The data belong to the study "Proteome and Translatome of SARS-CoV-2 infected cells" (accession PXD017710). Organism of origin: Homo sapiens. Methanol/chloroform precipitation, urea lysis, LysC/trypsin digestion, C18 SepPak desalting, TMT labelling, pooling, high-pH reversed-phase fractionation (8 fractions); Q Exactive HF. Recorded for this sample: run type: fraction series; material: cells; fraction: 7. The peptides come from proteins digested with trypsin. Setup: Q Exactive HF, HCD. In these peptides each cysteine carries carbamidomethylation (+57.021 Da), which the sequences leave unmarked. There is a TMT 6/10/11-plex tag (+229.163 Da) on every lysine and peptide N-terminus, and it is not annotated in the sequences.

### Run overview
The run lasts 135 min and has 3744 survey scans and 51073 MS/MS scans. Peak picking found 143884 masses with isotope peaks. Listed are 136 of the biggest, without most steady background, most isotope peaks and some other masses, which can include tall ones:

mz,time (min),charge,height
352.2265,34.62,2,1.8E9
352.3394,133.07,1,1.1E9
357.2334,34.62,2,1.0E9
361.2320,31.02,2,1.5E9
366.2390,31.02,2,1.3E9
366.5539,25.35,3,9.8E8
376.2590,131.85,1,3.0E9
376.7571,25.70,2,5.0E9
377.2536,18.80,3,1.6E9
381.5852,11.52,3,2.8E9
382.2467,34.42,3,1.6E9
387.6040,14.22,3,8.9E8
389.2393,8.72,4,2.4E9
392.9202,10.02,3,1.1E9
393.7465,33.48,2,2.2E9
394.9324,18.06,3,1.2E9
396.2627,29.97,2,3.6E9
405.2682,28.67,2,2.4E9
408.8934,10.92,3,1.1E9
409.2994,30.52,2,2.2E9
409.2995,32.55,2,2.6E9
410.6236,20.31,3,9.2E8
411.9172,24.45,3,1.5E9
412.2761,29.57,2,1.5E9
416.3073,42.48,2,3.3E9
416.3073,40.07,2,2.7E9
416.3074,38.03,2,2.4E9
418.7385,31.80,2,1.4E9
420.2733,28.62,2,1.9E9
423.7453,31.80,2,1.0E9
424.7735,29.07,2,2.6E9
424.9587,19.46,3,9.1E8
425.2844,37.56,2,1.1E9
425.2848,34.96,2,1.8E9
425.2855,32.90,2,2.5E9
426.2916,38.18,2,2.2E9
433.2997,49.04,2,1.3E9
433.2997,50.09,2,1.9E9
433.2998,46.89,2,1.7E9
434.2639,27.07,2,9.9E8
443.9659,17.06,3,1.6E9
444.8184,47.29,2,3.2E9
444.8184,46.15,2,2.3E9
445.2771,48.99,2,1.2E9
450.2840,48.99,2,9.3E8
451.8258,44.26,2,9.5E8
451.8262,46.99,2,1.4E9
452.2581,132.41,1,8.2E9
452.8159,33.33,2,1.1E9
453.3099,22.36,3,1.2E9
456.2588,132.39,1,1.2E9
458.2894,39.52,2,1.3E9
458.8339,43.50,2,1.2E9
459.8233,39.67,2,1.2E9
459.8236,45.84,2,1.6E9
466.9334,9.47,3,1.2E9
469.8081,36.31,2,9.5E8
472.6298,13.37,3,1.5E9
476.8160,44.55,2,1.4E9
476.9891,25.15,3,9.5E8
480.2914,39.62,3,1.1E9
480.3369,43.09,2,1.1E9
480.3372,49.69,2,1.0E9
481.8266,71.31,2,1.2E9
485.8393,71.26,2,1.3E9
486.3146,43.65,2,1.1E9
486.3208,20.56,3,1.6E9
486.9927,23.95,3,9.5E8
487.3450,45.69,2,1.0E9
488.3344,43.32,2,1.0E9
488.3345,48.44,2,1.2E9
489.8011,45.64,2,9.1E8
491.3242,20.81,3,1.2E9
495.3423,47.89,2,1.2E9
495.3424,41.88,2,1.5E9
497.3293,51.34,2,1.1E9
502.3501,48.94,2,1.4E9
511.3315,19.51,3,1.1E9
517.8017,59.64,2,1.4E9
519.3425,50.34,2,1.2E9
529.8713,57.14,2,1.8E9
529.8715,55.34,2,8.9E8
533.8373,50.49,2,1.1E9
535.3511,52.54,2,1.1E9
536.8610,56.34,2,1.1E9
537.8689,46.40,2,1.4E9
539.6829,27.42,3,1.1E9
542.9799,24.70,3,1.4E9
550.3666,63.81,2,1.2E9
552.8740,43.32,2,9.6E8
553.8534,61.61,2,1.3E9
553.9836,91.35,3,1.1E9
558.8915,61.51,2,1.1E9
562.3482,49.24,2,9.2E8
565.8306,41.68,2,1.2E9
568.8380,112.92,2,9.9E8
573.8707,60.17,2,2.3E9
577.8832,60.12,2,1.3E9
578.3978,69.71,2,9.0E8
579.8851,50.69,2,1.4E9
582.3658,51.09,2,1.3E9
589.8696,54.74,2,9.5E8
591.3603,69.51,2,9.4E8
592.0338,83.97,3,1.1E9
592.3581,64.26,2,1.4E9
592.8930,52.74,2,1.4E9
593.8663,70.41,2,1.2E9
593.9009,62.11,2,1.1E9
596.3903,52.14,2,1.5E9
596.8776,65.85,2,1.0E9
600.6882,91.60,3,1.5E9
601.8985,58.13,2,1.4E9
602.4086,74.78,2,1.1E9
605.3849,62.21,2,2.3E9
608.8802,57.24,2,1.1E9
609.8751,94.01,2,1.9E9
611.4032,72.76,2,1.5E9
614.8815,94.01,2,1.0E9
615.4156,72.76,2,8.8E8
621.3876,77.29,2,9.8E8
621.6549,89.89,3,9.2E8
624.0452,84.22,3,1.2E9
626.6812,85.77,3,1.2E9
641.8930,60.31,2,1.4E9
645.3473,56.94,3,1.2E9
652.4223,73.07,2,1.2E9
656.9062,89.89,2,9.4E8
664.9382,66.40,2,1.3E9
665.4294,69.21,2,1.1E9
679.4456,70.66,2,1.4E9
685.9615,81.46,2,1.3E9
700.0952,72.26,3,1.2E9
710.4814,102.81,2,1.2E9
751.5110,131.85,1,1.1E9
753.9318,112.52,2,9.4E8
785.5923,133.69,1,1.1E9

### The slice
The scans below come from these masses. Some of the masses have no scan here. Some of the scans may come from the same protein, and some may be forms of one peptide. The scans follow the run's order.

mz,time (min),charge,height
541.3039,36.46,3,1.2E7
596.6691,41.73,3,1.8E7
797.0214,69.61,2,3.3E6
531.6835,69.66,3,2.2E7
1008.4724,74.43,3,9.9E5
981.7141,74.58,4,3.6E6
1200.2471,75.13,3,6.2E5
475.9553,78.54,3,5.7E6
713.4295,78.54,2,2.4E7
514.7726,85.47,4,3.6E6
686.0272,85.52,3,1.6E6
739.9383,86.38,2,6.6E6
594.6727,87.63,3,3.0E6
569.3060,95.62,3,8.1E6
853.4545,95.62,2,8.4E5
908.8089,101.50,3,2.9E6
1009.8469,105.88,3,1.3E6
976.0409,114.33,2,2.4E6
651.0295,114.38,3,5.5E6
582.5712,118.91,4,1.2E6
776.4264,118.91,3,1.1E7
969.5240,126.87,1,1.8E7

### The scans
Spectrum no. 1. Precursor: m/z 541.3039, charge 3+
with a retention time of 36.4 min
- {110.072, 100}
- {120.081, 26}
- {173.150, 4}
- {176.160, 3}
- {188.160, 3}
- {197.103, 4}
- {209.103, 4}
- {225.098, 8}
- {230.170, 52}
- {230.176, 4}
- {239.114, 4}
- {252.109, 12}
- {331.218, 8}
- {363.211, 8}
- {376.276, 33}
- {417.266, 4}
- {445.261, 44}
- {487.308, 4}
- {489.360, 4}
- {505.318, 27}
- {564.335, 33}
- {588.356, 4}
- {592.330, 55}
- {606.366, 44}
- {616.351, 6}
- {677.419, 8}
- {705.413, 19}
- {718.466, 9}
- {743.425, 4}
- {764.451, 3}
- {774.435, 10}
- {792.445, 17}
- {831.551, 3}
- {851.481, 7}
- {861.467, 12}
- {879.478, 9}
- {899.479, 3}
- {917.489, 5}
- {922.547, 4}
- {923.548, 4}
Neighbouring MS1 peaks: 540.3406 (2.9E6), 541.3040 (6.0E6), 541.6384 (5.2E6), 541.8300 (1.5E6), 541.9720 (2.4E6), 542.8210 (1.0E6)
Best hit: TNFISSHTEK (confidence 99%)
Source protein: Activating signal cointegrator 1 complex subunit 3 (ASCC3, Q8N3C0)
Peak annotations: 110.072 (H immonium) | 120.081 (F immonium) | 197.103 (int. SH-CO) | 225.098 (int. SH) | 230.170 (cleaved tag) | 239.114 (int. HT) | 331.218 (b1) | 363.211 (y4-H2O++) | 376.276 (y1) | 417.266 (a2) | 445.261 (b2) | 487.308 (y2-H2O) | 505.318 (y2) | 564.335 (a3) | 588.356 (y3-H2O) | 592.330 (b3) | 606.366 (y3) | 677.419 (a4) | 705.413 (b4) | 743.425 (y4) | 764.451 (a5) | 774.435 (b5-H2O) | 792.445 (b5) | 851.481 (a6) | 861.467 (b6-H2O) | 879.478 (b6) | 899.479 (y6-H2O) | 917.489 (y6)

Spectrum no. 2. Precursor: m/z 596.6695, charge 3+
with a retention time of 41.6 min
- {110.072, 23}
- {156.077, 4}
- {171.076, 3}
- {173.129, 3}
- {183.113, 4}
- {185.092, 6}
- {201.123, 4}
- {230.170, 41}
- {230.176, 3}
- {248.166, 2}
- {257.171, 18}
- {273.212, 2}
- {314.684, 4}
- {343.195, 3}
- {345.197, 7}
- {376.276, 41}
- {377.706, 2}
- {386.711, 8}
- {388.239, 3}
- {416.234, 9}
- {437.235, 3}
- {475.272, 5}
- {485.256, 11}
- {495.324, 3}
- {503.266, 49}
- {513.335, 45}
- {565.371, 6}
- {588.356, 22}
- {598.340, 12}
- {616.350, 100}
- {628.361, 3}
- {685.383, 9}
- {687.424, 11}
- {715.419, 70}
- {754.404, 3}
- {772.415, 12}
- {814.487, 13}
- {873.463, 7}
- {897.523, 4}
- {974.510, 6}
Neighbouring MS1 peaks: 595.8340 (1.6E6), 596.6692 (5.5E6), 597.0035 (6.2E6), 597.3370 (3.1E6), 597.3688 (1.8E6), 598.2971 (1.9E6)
Best hit: DASLVVTTSGDHK (confidence 99%)
Source protein: Angio-associated migratory cell protein (AAMP, Q13685)
Peak annotations: 110.072 (H immonium) | 173.129 (int. SL-CO) | 183.113 (int. SL-H2O) | 201.123 (int. SL) | 230.170 (cleaved tag) | 257.171 (y2++) | 314.684 (y3++) | 343.195 (y4++) | 345.197 (b1) | 376.276 (y1) | 377.706 (y5-H2O++) | 386.711 (y5++) | 388.239 (a2) | 416.234 (b2) | 437.235 (y6++) | 475.272 (a3) | 485.256 (b3-H2O) | 495.324 (y2-H2O) | 503.266 (b3) | 513.335 (y2) | 588.356 (a4) | 598.340 (b4-H2O) | 616.350 (b4) | 628.361 (y3) | 685.383 (y4) | 687.424 (a5) | 715.419 (b5) | 754.404 (y5-H2O) | 772.415 (y5) | 814.487 (b6) | 873.463 (y6) | 897.523 (b7-H2O) | 974.510 (y7)

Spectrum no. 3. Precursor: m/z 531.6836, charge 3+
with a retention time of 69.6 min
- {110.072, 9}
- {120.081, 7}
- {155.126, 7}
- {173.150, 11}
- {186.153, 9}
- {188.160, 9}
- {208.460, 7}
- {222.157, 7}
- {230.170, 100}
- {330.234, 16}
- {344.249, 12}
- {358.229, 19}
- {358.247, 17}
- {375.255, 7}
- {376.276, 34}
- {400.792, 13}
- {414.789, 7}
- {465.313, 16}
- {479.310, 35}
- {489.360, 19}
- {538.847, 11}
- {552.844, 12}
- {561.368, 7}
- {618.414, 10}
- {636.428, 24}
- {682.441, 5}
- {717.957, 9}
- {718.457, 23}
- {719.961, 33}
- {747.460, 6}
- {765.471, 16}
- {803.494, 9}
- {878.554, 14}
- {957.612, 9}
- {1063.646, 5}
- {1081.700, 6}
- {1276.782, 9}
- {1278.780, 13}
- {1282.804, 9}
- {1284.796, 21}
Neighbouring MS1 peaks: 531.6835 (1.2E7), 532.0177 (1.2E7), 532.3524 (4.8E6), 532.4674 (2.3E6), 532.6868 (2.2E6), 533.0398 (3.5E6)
Best hit: QKLEFLK (confidence 99%)
Source protein: Transmembrane 9 superfamily member 2 (TM9SF2, Q99805)
Peak annotations: 120.081 (F immonium) | 230.170 (cleaved tag) | 330.234 (a1) | 358.229 (b1) | 358.247 (b2++) | 376.276 (y1) | 414.789 (b3++) | 479.310 (b4++) | 489.360 (y2) | 552.844 (b5++) | 618.414 (y6++) | 636.428 (y3) | 747.460 (y4-H2O) | 765.471 (y4) | 878.554 (y5) | 957.612 (b4)

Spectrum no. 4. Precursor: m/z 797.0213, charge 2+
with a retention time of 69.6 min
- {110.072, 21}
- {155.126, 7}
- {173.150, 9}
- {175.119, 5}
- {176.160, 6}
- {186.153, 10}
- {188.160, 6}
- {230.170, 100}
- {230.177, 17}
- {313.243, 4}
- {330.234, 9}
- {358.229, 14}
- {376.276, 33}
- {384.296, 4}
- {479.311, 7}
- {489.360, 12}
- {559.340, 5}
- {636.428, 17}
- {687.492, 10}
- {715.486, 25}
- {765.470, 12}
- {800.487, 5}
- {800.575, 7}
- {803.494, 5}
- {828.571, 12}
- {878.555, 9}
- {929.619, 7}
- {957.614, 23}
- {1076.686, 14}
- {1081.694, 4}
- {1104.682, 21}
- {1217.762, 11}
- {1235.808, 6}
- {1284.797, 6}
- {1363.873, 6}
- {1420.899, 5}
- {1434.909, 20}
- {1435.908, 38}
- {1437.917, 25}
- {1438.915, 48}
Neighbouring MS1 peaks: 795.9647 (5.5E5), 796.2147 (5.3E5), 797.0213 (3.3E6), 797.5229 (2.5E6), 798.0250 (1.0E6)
The same neutral mass as scan 3, at another charge and at about the same time. The peaks in common include scan 3's b1, b4, b4++, y1, y2, y3, y4 and y5.
Best hit: QKLEFLK (confidence 99%)
Source protein: Transmembrane 9 superfamily member 2 (TM9SF2, Q99805)
Peak annotations: 230.170 (cleaved tag) | 330.234 (a1) | 358.229 (b1) | 376.276 (y1) | 479.311 (b4++) | 489.360 (y2) | 636.428 (y3) | 687.492 (a2) | 715.486 (b2) | 765.470 (y4) | 800.575 (a3) | 828.571 (b3) | 878.555 (y5) | 929.619 (a4) | 957.614 (b4) | 1076.686 (a5) | 1104.682 (b5) | 1217.762 (b6) | 1235.808 (y6)

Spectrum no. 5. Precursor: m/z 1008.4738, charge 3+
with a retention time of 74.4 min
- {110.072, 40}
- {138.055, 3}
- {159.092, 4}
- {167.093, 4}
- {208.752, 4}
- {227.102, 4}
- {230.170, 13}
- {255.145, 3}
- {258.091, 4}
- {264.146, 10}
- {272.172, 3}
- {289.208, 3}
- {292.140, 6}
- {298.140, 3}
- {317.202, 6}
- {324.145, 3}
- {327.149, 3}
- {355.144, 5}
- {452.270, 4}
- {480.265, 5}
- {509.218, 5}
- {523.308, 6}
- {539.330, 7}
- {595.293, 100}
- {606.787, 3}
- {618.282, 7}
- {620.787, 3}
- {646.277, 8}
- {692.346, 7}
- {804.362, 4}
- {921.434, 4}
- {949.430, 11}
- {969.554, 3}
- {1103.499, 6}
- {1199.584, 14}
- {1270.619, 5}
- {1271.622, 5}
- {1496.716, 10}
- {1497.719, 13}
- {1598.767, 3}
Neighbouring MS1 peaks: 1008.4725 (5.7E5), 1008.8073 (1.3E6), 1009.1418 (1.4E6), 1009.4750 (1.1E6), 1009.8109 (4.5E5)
Best hit: SYDPPCPGHWTPEAPGSGTTCPGLPR (confidence 90%)
Source protein: Nucleolar protein 3 (NOL3, O60936)
Peak annotations: 110.072 (H immonium) | 159.092 (W immonium) | 227.102 (int. PE) | 230.170 (cleaved tag) | 255.145 (y2-NH3) | 258.091 (int. PC) | 272.172 (y2) | 289.208 (a1) | 292.140 (int. PGH) | 298.140 (int. PEA) | 317.202 (b1) | 324.145 (int. HW) | 355.144 (int. PPC) | 452.270 (a2) | 480.265 (b2) | 509.218 (int. PPCPG) | 539.330 (y5) | 595.293 (b3) | 620.787 (b9++) | 646.277 (int. PPCPGH) | 692.346 (b4) | 921.434 (a6) | 949.430 (b6) | 1103.499 (b8) | 1199.584 (y12) | 1270.619 (y13) | 1271.622 (y13 M+1) | 1496.716 (y15) | 1497.719 (y15 M+1)

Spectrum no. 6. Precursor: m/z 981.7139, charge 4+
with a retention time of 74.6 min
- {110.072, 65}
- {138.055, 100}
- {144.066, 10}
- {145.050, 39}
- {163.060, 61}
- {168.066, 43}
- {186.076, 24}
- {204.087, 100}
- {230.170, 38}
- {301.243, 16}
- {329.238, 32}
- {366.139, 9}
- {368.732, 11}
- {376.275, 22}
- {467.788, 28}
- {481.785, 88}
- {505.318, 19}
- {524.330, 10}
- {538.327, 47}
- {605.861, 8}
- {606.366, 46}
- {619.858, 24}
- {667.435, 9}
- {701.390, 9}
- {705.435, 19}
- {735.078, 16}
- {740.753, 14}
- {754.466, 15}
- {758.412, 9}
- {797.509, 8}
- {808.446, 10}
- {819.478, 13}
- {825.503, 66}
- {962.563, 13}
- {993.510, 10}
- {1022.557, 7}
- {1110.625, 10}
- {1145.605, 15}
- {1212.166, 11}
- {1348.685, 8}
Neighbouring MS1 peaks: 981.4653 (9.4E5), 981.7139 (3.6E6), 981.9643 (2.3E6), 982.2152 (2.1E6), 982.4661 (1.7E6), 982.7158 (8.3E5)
Best hit: VPLQSAHLYYN(+1702.58)VTEK isolated at M+1 (confidence 90%)
Source protein: Prolyl 3-hydroxylase 1 (P3H1, Q32P28)
Peak annotations: 110.072 (H immonium) | 138.055 (HexNAc fragment oxonium) | 144.066 (HexNAc fragment oxonium) | 168.066 (HexNAc-2H2O oxonium) | 186.076 (HexNAc-H2O oxonium) | 204.087 (HexNAc oxonium) | 230.170 (cleaved tag) | 301.243 (a1) | 329.238 (b1) | 366.139 (HexHexNAc oxonium) | 376.275 (y1) | 481.785 (b7++) | 505.318 (y2) | 538.327 (b8++) | 606.366 (y3) | 619.858 (b9++) | 667.435 (b4) | 701.390 (b10++) | 705.435 (y4) | 740.753 (Y0+++) | 754.466 (b5) | 758.412 (b11++) | 797.509 (a6) | 808.446 (Y1+++) | 819.478 (y5) | 825.503 (b6) | 962.563 (b7) | 1110.625 (Y0++) | 1145.605 (y7) | 1212.166 (Y1++)

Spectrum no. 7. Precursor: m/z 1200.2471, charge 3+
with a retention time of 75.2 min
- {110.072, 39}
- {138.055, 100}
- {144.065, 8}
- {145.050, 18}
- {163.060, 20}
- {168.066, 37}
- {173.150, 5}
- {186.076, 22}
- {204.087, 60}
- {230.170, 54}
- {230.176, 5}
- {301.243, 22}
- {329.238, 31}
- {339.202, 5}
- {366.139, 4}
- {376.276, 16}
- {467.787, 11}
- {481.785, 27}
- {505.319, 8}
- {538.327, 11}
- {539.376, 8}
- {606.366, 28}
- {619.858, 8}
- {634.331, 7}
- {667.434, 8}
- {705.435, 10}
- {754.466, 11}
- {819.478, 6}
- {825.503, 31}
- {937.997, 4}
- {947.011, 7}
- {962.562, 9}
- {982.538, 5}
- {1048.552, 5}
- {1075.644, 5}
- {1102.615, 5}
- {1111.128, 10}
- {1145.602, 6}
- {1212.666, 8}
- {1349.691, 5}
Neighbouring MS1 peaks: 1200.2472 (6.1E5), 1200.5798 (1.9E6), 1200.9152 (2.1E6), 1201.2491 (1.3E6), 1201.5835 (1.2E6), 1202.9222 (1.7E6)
Best hit: no peptide assigned

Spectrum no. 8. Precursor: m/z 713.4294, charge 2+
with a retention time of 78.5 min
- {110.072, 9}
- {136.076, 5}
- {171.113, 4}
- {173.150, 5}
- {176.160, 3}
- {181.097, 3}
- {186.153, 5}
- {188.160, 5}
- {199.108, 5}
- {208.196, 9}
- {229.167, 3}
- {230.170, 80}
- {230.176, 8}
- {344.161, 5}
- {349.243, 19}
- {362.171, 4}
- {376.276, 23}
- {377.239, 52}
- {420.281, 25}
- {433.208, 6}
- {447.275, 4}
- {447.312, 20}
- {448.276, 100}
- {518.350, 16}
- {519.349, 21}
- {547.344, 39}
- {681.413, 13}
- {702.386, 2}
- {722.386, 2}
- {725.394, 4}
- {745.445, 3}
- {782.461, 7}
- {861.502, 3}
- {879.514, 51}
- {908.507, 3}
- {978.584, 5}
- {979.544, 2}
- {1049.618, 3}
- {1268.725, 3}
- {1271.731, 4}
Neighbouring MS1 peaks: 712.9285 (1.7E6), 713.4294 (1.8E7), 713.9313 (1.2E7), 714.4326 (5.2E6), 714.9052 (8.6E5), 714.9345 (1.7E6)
Best hit: FAVPTYAAK (confidence 99%)
Source protein: Disintegrin and metalloproteinase domain-containing protein 9 (ADAM9, Q13443)
Peak annotations: 136.076 (Y immonium) | 171.113 (int. AV) | 181.097 (int. PT-H2O) | 199.108 (int. PT) | 230.170 (cleaved tag) | 344.161 (int. PTY-H2O) | 349.243 (a1) | 362.171 (int. PTY) | 376.276 (y1) | 377.239 (b1) | 420.281 (a2) | 433.208 (int. PTYA) | 447.312 (y2) | 448.276 (b2) | 518.350 (y3) | 519.349 (a3) | 547.344 (b3) | 681.413 (y4) | 745.445 (b5) | 782.461 (y5) | 861.502 (y6-H2O) | 879.514 (y6) | 908.507 (b6) | 978.584 (y7) | 979.544 (b7) | 1049.618 (y8)

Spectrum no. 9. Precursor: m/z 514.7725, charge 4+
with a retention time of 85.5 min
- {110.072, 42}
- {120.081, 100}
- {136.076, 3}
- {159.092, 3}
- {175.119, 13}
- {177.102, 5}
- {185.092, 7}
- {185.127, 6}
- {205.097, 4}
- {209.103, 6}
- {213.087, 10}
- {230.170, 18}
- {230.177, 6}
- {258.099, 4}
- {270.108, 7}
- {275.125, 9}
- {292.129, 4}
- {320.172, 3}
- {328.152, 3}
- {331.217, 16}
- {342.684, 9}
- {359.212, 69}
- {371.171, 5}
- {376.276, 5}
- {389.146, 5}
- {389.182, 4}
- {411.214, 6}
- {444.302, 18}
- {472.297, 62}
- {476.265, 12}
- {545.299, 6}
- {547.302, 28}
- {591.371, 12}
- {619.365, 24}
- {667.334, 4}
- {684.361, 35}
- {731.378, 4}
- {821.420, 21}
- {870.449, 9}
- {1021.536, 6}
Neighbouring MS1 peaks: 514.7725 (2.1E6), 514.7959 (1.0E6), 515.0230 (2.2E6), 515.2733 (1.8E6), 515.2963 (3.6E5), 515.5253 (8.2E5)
Best hit: ELFPDGFSIHHAGMLR (confidence 99%)
Source protein: Activating signal cointegrator 1 complex subunit 3 (ASCC3, Q8N3C0)
Peak annotations: 110.072 (H immonium) | 120.081 (F immonium) | 175.119 (y1) | 177.102 (int. GF-CO) | 185.092 (int. PD-CO) | 205.097 (int. GF) | 209.103 (int. HA) | 213.087 (int. PD) | 230.170 (cleaved tag) | 270.108 (int. PDG) | 275.125 (int. HH) | 292.129 (int. GFS) | 331.217 (a1) | 342.684 (y6++) | 359.212 (b1) | 411.214 (y7++) | 444.302 (a2) | 472.297 (b2) | 476.265 (y4) | 547.302 (y5) | 591.371 (a3) | 619.365 (b3) | 667.334 (y6-NH3) | 684.361 (y6) | 821.420 (y7) | 870.449 (b6-H2O) | 1021.536 (y9)

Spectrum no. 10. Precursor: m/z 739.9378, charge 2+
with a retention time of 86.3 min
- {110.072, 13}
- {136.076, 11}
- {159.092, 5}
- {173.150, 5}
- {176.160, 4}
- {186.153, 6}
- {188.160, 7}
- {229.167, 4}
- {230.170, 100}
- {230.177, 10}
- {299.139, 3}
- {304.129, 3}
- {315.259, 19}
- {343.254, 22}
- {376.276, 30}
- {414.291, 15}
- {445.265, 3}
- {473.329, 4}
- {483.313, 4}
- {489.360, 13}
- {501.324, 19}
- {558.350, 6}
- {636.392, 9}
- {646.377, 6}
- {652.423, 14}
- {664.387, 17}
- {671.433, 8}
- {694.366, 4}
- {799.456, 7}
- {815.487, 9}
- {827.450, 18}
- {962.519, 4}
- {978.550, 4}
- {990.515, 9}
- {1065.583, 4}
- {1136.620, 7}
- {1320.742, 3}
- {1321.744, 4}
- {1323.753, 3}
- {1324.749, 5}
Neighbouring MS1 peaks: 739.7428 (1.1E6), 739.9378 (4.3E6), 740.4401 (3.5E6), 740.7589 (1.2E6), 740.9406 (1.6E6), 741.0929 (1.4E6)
Best hit: IASYYYLK (confidence 99%)
Source protein: Activating signal cointegrator 1 complex subunit 3 (ASCC3, Q8N3C0)
Peak annotations: 136.076 (Y immonium) | 230.170 (cleaved tag) | 315.259 (a1) | 343.254 (b1) | 376.276 (y1) | 414.291 (b2) | 473.329 (a3) | 483.313 (b3-H2O) | 489.360 (y2) | 501.324 (b3) | 636.392 (a4) | 646.377 (b4-H2O) | 652.423 (y3) | 664.387 (b4) | 799.456 (a5) | 815.487 (y4) | 827.450 (b5) | 962.519 (a6) | 978.550 (y5) | 990.515 (b6) | 1065.583 (y6) | 1136.620 (y7)

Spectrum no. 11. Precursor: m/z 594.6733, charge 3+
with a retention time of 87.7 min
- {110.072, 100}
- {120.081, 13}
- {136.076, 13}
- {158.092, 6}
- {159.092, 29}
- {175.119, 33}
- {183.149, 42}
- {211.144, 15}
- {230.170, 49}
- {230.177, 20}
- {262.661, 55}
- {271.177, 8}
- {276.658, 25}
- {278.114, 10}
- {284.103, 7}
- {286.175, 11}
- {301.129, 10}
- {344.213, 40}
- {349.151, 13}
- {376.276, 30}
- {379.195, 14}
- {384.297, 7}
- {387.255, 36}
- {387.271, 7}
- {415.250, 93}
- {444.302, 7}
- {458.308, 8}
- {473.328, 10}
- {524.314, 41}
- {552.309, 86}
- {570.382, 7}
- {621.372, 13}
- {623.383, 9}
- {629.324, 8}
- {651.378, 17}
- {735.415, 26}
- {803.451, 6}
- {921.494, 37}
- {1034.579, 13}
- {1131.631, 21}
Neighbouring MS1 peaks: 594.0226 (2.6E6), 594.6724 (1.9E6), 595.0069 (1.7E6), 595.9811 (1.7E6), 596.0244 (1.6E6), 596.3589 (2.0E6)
Best hit: NAHVPLWNYAVLR (confidence 99%)
Source protein: Vitamin K-dependent gamma-carboxylase (GGCX, P38435)
Peak annotations: 110.072 (H immonium) | 136.076 (Y immonium) | 158.092 (y1-NH3) | 159.092 (W immonium) | 175.119 (y1) | 183.149 (int. PL-CO) | 211.144 (int. PL) | 230.170 (cleaved tag) | 271.177 (y2-NH3) | 276.658 (b3++) | 278.114 (int. NY) | 301.129 (int. WN) | 344.213 (b1) | 349.151 (int. NYA) | 387.255 (a2) | 387.271 (y3) | 415.250 (b2) | 458.308 (y4) | 524.314 (a3) | 552.309 (b3) | 621.372 (y5) | 623.383 (a4) | 651.378 (b4) | 735.415 (y6) | 921.494 (y7) | 1034.579 (y8) | 1131.631 (y9)

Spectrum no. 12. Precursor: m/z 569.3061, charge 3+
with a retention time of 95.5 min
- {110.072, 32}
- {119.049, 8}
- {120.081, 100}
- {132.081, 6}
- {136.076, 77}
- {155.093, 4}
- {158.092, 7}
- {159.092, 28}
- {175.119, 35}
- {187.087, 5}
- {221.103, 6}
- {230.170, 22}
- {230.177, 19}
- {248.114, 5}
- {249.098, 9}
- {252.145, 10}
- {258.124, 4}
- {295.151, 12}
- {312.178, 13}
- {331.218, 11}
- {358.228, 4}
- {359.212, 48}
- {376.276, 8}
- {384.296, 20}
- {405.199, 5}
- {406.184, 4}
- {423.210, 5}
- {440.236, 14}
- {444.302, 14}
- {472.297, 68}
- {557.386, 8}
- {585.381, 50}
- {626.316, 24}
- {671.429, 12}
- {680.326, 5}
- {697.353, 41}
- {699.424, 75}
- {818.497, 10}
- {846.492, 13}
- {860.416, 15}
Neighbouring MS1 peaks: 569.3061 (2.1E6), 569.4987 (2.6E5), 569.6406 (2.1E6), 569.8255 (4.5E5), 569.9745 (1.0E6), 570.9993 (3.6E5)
Best hit: ELLNFYAWQHR (confidence 99%)
Source protein: Ribosomal RNA-processing protein 7 homolog A (RRP7A, Q9Y3A4)
Peak annotations: 110.072 (H immonium) | 120.081 (F immonium) | 136.076 (Y immonium) | 158.092 (y1-NH3) | 159.092 (W immonium) | 175.119 (y1) | 230.170 (cleaved tag) | 258.124 (int. AW) | 295.151 (y2-NH3) | 312.178 (y2) | 331.218 (a1) | 359.212 (b1) | 423.210 (y3-NH3) | 440.236 (y3) | 444.302 (a2) | 472.297 (b2) | 557.386 (a3) | 585.381 (b3) | 626.316 (y4) | 671.429 (a4) | 680.326 (y5-NH3) | 697.353 (y5) | 699.424 (b4) | 818.497 (a5) | 846.492 (b5) | 860.416 (y6)

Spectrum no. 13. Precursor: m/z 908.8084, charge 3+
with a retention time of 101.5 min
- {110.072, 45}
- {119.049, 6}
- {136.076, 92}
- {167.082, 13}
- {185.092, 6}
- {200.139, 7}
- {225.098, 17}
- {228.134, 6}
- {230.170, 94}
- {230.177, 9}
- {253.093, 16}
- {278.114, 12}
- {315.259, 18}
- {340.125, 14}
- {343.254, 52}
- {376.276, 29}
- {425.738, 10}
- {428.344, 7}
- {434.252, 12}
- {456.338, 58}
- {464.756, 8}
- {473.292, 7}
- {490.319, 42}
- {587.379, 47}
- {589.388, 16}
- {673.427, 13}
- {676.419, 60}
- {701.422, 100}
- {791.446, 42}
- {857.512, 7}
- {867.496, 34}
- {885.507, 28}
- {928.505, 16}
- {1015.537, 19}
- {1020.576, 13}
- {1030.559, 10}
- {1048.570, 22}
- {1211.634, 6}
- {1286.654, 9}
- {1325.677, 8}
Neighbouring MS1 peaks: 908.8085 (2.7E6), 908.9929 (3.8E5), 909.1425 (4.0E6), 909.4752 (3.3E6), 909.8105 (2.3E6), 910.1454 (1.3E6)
Best hit: LIMNPSYYNLGDVSHDSVNK (confidence 99%)
Source protein: Activating signal cointegrator 1 complex subunit 3 (ASCC3, Q8N3C0)
Peak annotations: 110.072 (H immonium) | 136.076 (Y immonium) | 167.082 (int. PS-H2O) | 185.092 (int. PS) | 200.139 (int. NL-CO) | 225.098 (int. SH) | 228.134 (int. NL) | 230.170 (cleaved tag) | 253.093 (int. HD) | 278.114 (int. YN) | 315.259 (a1) | 340.125 (int. SHD) | 343.254 (b1) | 376.276 (y1) | 428.344 (a2) | 456.338 (b2) | 464.756 (y6++) | 473.292 (y2-NH3) | 490.319 (y2) | 587.379 (b3) | 589.388 (y3) | 673.427 (a4) | 676.419 (y4) | 701.422 (b4) | 791.446 (y5) | 857.512 (a6) | 867.496 (b6-H2O) | 885.507 (b6) | 928.505 (y6) | 1015.537 (y7) | 1020.576 (a7) | 1030.559 (b7-H2O) | 1048.570 (b7) | 1211.634 (b8) | 1286.654 (y10) | 1325.677 (b9)

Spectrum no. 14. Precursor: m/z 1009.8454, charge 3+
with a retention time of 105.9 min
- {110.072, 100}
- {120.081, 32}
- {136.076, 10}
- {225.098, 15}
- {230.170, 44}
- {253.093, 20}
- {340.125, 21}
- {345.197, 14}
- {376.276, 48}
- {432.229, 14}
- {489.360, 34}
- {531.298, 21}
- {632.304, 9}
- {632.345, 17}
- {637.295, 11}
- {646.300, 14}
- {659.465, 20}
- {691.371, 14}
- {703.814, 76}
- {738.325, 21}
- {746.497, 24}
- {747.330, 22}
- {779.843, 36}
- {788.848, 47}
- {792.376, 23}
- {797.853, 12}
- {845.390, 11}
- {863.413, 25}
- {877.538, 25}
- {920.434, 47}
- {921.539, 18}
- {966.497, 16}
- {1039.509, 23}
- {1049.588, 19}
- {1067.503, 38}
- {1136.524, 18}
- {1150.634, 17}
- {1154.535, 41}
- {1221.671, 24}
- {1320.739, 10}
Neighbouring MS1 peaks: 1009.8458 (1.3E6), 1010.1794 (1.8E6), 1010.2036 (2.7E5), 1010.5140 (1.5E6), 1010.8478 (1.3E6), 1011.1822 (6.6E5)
Best hit: DSVTCAGFSHDSTLVATGDMSGLLK (confidence 99%)
Source protein: Angio-associated migratory cell protein (AAMP, Q13685)
Peak annotations: 110.072 (H immonium) | 120.081 (F immonium) | 225.098 (int. SH) | 230.170 (cleaved tag) | 253.093 (int. HD) | 340.125 (int. SHD) | 345.197 (b1) | 376.276 (y1) | 432.229 (b2) | 489.360 (y2) | 531.298 (b3) | 632.345 (b4) | 637.295 (b10-H2O++) | 646.300 (b10++) | 659.465 (y4) | 703.814 (b11++) | 738.325 (b12-H2O++) | 746.497 (y5) | 747.330 (b12++) | 788.848 (b13-H2O++) | 792.376 (b5) | 797.853 (b13++) | 863.413 (b6) | 877.538 (y6) | 920.434 (b7) | 1039.509 (a8) | 1049.588 (y8) | 1067.503 (b8) | 1136.524 (b9-H2O) | 1150.634 (y9) | 1154.535 (b9) | 1221.671 (y10) | 1320.739 (y11)

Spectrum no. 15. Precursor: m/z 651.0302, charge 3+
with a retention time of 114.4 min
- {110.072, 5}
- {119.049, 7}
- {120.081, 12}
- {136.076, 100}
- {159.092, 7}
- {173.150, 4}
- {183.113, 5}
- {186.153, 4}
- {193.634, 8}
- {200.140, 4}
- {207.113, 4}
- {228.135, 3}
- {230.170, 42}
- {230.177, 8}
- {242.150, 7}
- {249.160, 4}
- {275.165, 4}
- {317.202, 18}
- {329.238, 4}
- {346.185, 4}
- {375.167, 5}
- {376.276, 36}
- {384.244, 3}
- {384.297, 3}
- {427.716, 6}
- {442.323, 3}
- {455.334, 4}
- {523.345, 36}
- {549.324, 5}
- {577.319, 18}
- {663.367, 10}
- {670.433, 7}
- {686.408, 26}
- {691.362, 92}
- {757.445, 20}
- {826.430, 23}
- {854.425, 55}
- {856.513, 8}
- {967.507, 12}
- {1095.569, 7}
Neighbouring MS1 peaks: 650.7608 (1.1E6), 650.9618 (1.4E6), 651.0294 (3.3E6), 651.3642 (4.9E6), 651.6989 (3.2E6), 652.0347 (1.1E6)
Best hit: SPYNYLQVAYFK (confidence 99%)
Source protein: Prolyl 3-hydroxylase 1 (P3H1, Q32P28)
Peak annotations: 120.081 (F immonium) | 136.076 (Y immonium) | 200.140 (int. QV-CO) | 228.135 (int. QV) | 230.170 (cleaved tag) | 242.150 (int. LQ) | 317.202 (b1) | 375.167 (int. PYN) | 376.276 (y1) | 523.345 (y2) | 577.319 (b3) | 663.367 (a4) | 686.408 (y3) | 691.362 (b4) | 757.445 (y4) | 826.430 (a5) | 854.425 (b5) | 856.513 (y5) | 967.507 (b6) | 1095.569 (b7)

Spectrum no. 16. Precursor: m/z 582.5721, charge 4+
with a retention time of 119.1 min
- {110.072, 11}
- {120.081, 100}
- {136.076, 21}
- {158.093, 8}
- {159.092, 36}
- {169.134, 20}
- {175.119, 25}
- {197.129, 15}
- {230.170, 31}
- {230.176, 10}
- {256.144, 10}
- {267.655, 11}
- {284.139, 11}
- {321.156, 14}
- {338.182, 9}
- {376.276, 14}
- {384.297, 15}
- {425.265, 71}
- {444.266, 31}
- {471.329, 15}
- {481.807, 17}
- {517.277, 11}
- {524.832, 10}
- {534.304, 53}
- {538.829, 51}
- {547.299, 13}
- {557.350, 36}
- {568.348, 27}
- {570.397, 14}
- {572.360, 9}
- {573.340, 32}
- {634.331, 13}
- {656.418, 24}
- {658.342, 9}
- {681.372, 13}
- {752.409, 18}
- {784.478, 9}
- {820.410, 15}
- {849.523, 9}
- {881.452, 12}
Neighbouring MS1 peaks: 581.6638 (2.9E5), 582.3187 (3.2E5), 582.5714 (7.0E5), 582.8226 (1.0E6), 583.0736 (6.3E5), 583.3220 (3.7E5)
Best hit: KFDLNSPWEAFPVYR (confidence 99%)
Source protein: NADH dehydrogenase [ubiquinone] iron-sulfur protein 3, mitochondrial (NDUFS3, O75489)
Peak annotations: 120.081 (F immonium) | 136.076 (Y immonium) | 158.093 (y1-NH3) | 159.092 (W immonium) | 169.134 (int. PV-CO) | 175.119 (y1) | 197.129 (int. PV) | 230.170 (cleaved tag) | 256.144 (int. PW-CO) | 267.655 (y4++) | 284.139 (int. PW) | 321.156 (y2-NH3) | 338.182 (y2) | 425.265 (b3++) | 481.807 (b4++) | 517.277 (y4-NH3) | 534.304 (y4) | 538.829 (b5++) | 573.340 (b6-H2O++) | 681.372 (y5) | 752.409 (y6) | 849.523 (b3) | 881.452 (y7)

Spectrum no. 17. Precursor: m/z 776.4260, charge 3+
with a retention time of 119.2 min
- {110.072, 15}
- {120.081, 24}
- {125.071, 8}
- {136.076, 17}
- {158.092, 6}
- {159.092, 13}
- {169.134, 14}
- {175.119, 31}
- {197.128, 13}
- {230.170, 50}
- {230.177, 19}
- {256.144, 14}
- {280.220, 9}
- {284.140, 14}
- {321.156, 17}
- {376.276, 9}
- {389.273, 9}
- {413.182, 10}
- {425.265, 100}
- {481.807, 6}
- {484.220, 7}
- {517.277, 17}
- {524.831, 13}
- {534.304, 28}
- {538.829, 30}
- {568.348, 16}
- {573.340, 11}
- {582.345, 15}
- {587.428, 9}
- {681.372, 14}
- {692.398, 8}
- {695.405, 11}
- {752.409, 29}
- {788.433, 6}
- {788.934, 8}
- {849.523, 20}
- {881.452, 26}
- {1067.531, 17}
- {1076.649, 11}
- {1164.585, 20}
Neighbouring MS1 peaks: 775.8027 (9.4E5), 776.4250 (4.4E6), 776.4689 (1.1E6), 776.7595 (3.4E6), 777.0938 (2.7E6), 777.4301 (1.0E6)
The same neutral mass as scan 16, at another charge and at about the same time. Shared peaks include scan 16's b3++, b4++, b5++, y1, y4, y5, y6 and y7.
Best hit: KFDLNSPWEAFPVYR (confidence 99%)
Source protein: NADH dehydrogenase [ubiquinone] iron-sulfur protein 3, mitochondrial (NDUFS3, O75489)
Peak annotations: 120.081 (F immonium) | 136.076 (Y immonium) | 158.092 (y1-NH3) | 159.092 (W immonium) | 169.134 (int. PV-CO) | 175.119 (y1) | 197.128 (int. PV) | 230.170 (cleaved tag) | 256.144 (int. PW-CO) | 284.140 (int. PW) | 321.156 (y2-NH3) | 413.182 (int. PWE) | 425.265 (b3++) | 481.807 (b4++) | 484.220 (int. PWEA) | 517.277 (y4-NH3) | 534.304 (y4) | 538.829 (b5++) | 573.340 (b6-H2O++) | 582.345 (b6++) | 587.428 (b1) | 681.372 (y5) | 752.409 (y6) | 788.433 (b9++) | 788.934 (b9++ M+1) | 849.523 (b3) | 881.452 (y7) | 1067.531 (y8) | 1076.649 (b5) | 1164.585 (y9)

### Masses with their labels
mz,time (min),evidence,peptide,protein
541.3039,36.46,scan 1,TNFISSHTEK,ASCC3
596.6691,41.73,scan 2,DASLVVTTSGDHK,AAMP
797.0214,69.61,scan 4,QKLEFLK,TM9SF2
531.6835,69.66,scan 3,QKLEFLK,TM9SF2
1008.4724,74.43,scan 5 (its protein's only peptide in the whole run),SYDPPCPGHWTPEAPGSGTTCPGLPR,NOL3 (rests on one peptide)
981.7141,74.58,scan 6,VPLQSAHLYYN(+1702.58)VTEK isolated at M+1,P3H1
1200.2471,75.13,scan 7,unlabelled,-
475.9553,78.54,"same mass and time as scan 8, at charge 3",FAVPTYAAK,ADAM9
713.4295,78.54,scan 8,FAVPTYAAK,ADAM9
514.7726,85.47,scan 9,ELFPDGFSIHHAGMLR,ASCC3
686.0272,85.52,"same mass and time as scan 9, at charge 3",ELFPDGFSIHHAGMLR,ASCC3
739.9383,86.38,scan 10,IASYYYLK,ASCC3
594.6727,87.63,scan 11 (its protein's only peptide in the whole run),NAHVPLWNYAVLR,GGCX (rests on one peptide)
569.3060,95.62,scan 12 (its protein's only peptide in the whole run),ELLNFYAWQHR,RRP7A (rests on one peptide)
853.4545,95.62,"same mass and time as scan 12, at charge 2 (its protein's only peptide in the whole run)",ELLNFYAWQHR,RRP7A (rests on one peptide)
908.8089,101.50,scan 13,LIMNPSYYNLGDVSHDSVNK,ASCC3
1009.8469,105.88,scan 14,DSVTCAGFSHDSTLVATGDMSGLLK,AAMP
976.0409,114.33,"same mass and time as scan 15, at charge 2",SPYNYLQVAYFK,P3H1
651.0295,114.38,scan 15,SPYNYLQVAYFK,P3H1
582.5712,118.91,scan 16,KFDLNSPWEAFPVYR,NDUFS3
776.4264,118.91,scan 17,KFDLNSPWEAFPVYR,NDUFS3
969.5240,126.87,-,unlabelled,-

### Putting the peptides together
- Scans 1, 9, 10 and 13: 4 peptides of Activating signal cointegrator 1 complex subunit 3 (ASCC3, Q8N3C0). These scans cover residues 773-788, 1473-1482, 1763-1782 and 1818-1825 of its 2202 residues.
- Scans 2 and 14: 2 peptides of Angio-associated migratory cell protein (AAMP, Q13685). These scans cover residues 135-159 and 411-423 of its 434 residues.
- Scans 6 and 15: 2 peptides of Prolyl 3-hydroxylase 1 (P3H1, Q32P28). These scans cover residues 144-155 and 530-544 of its 736 residues.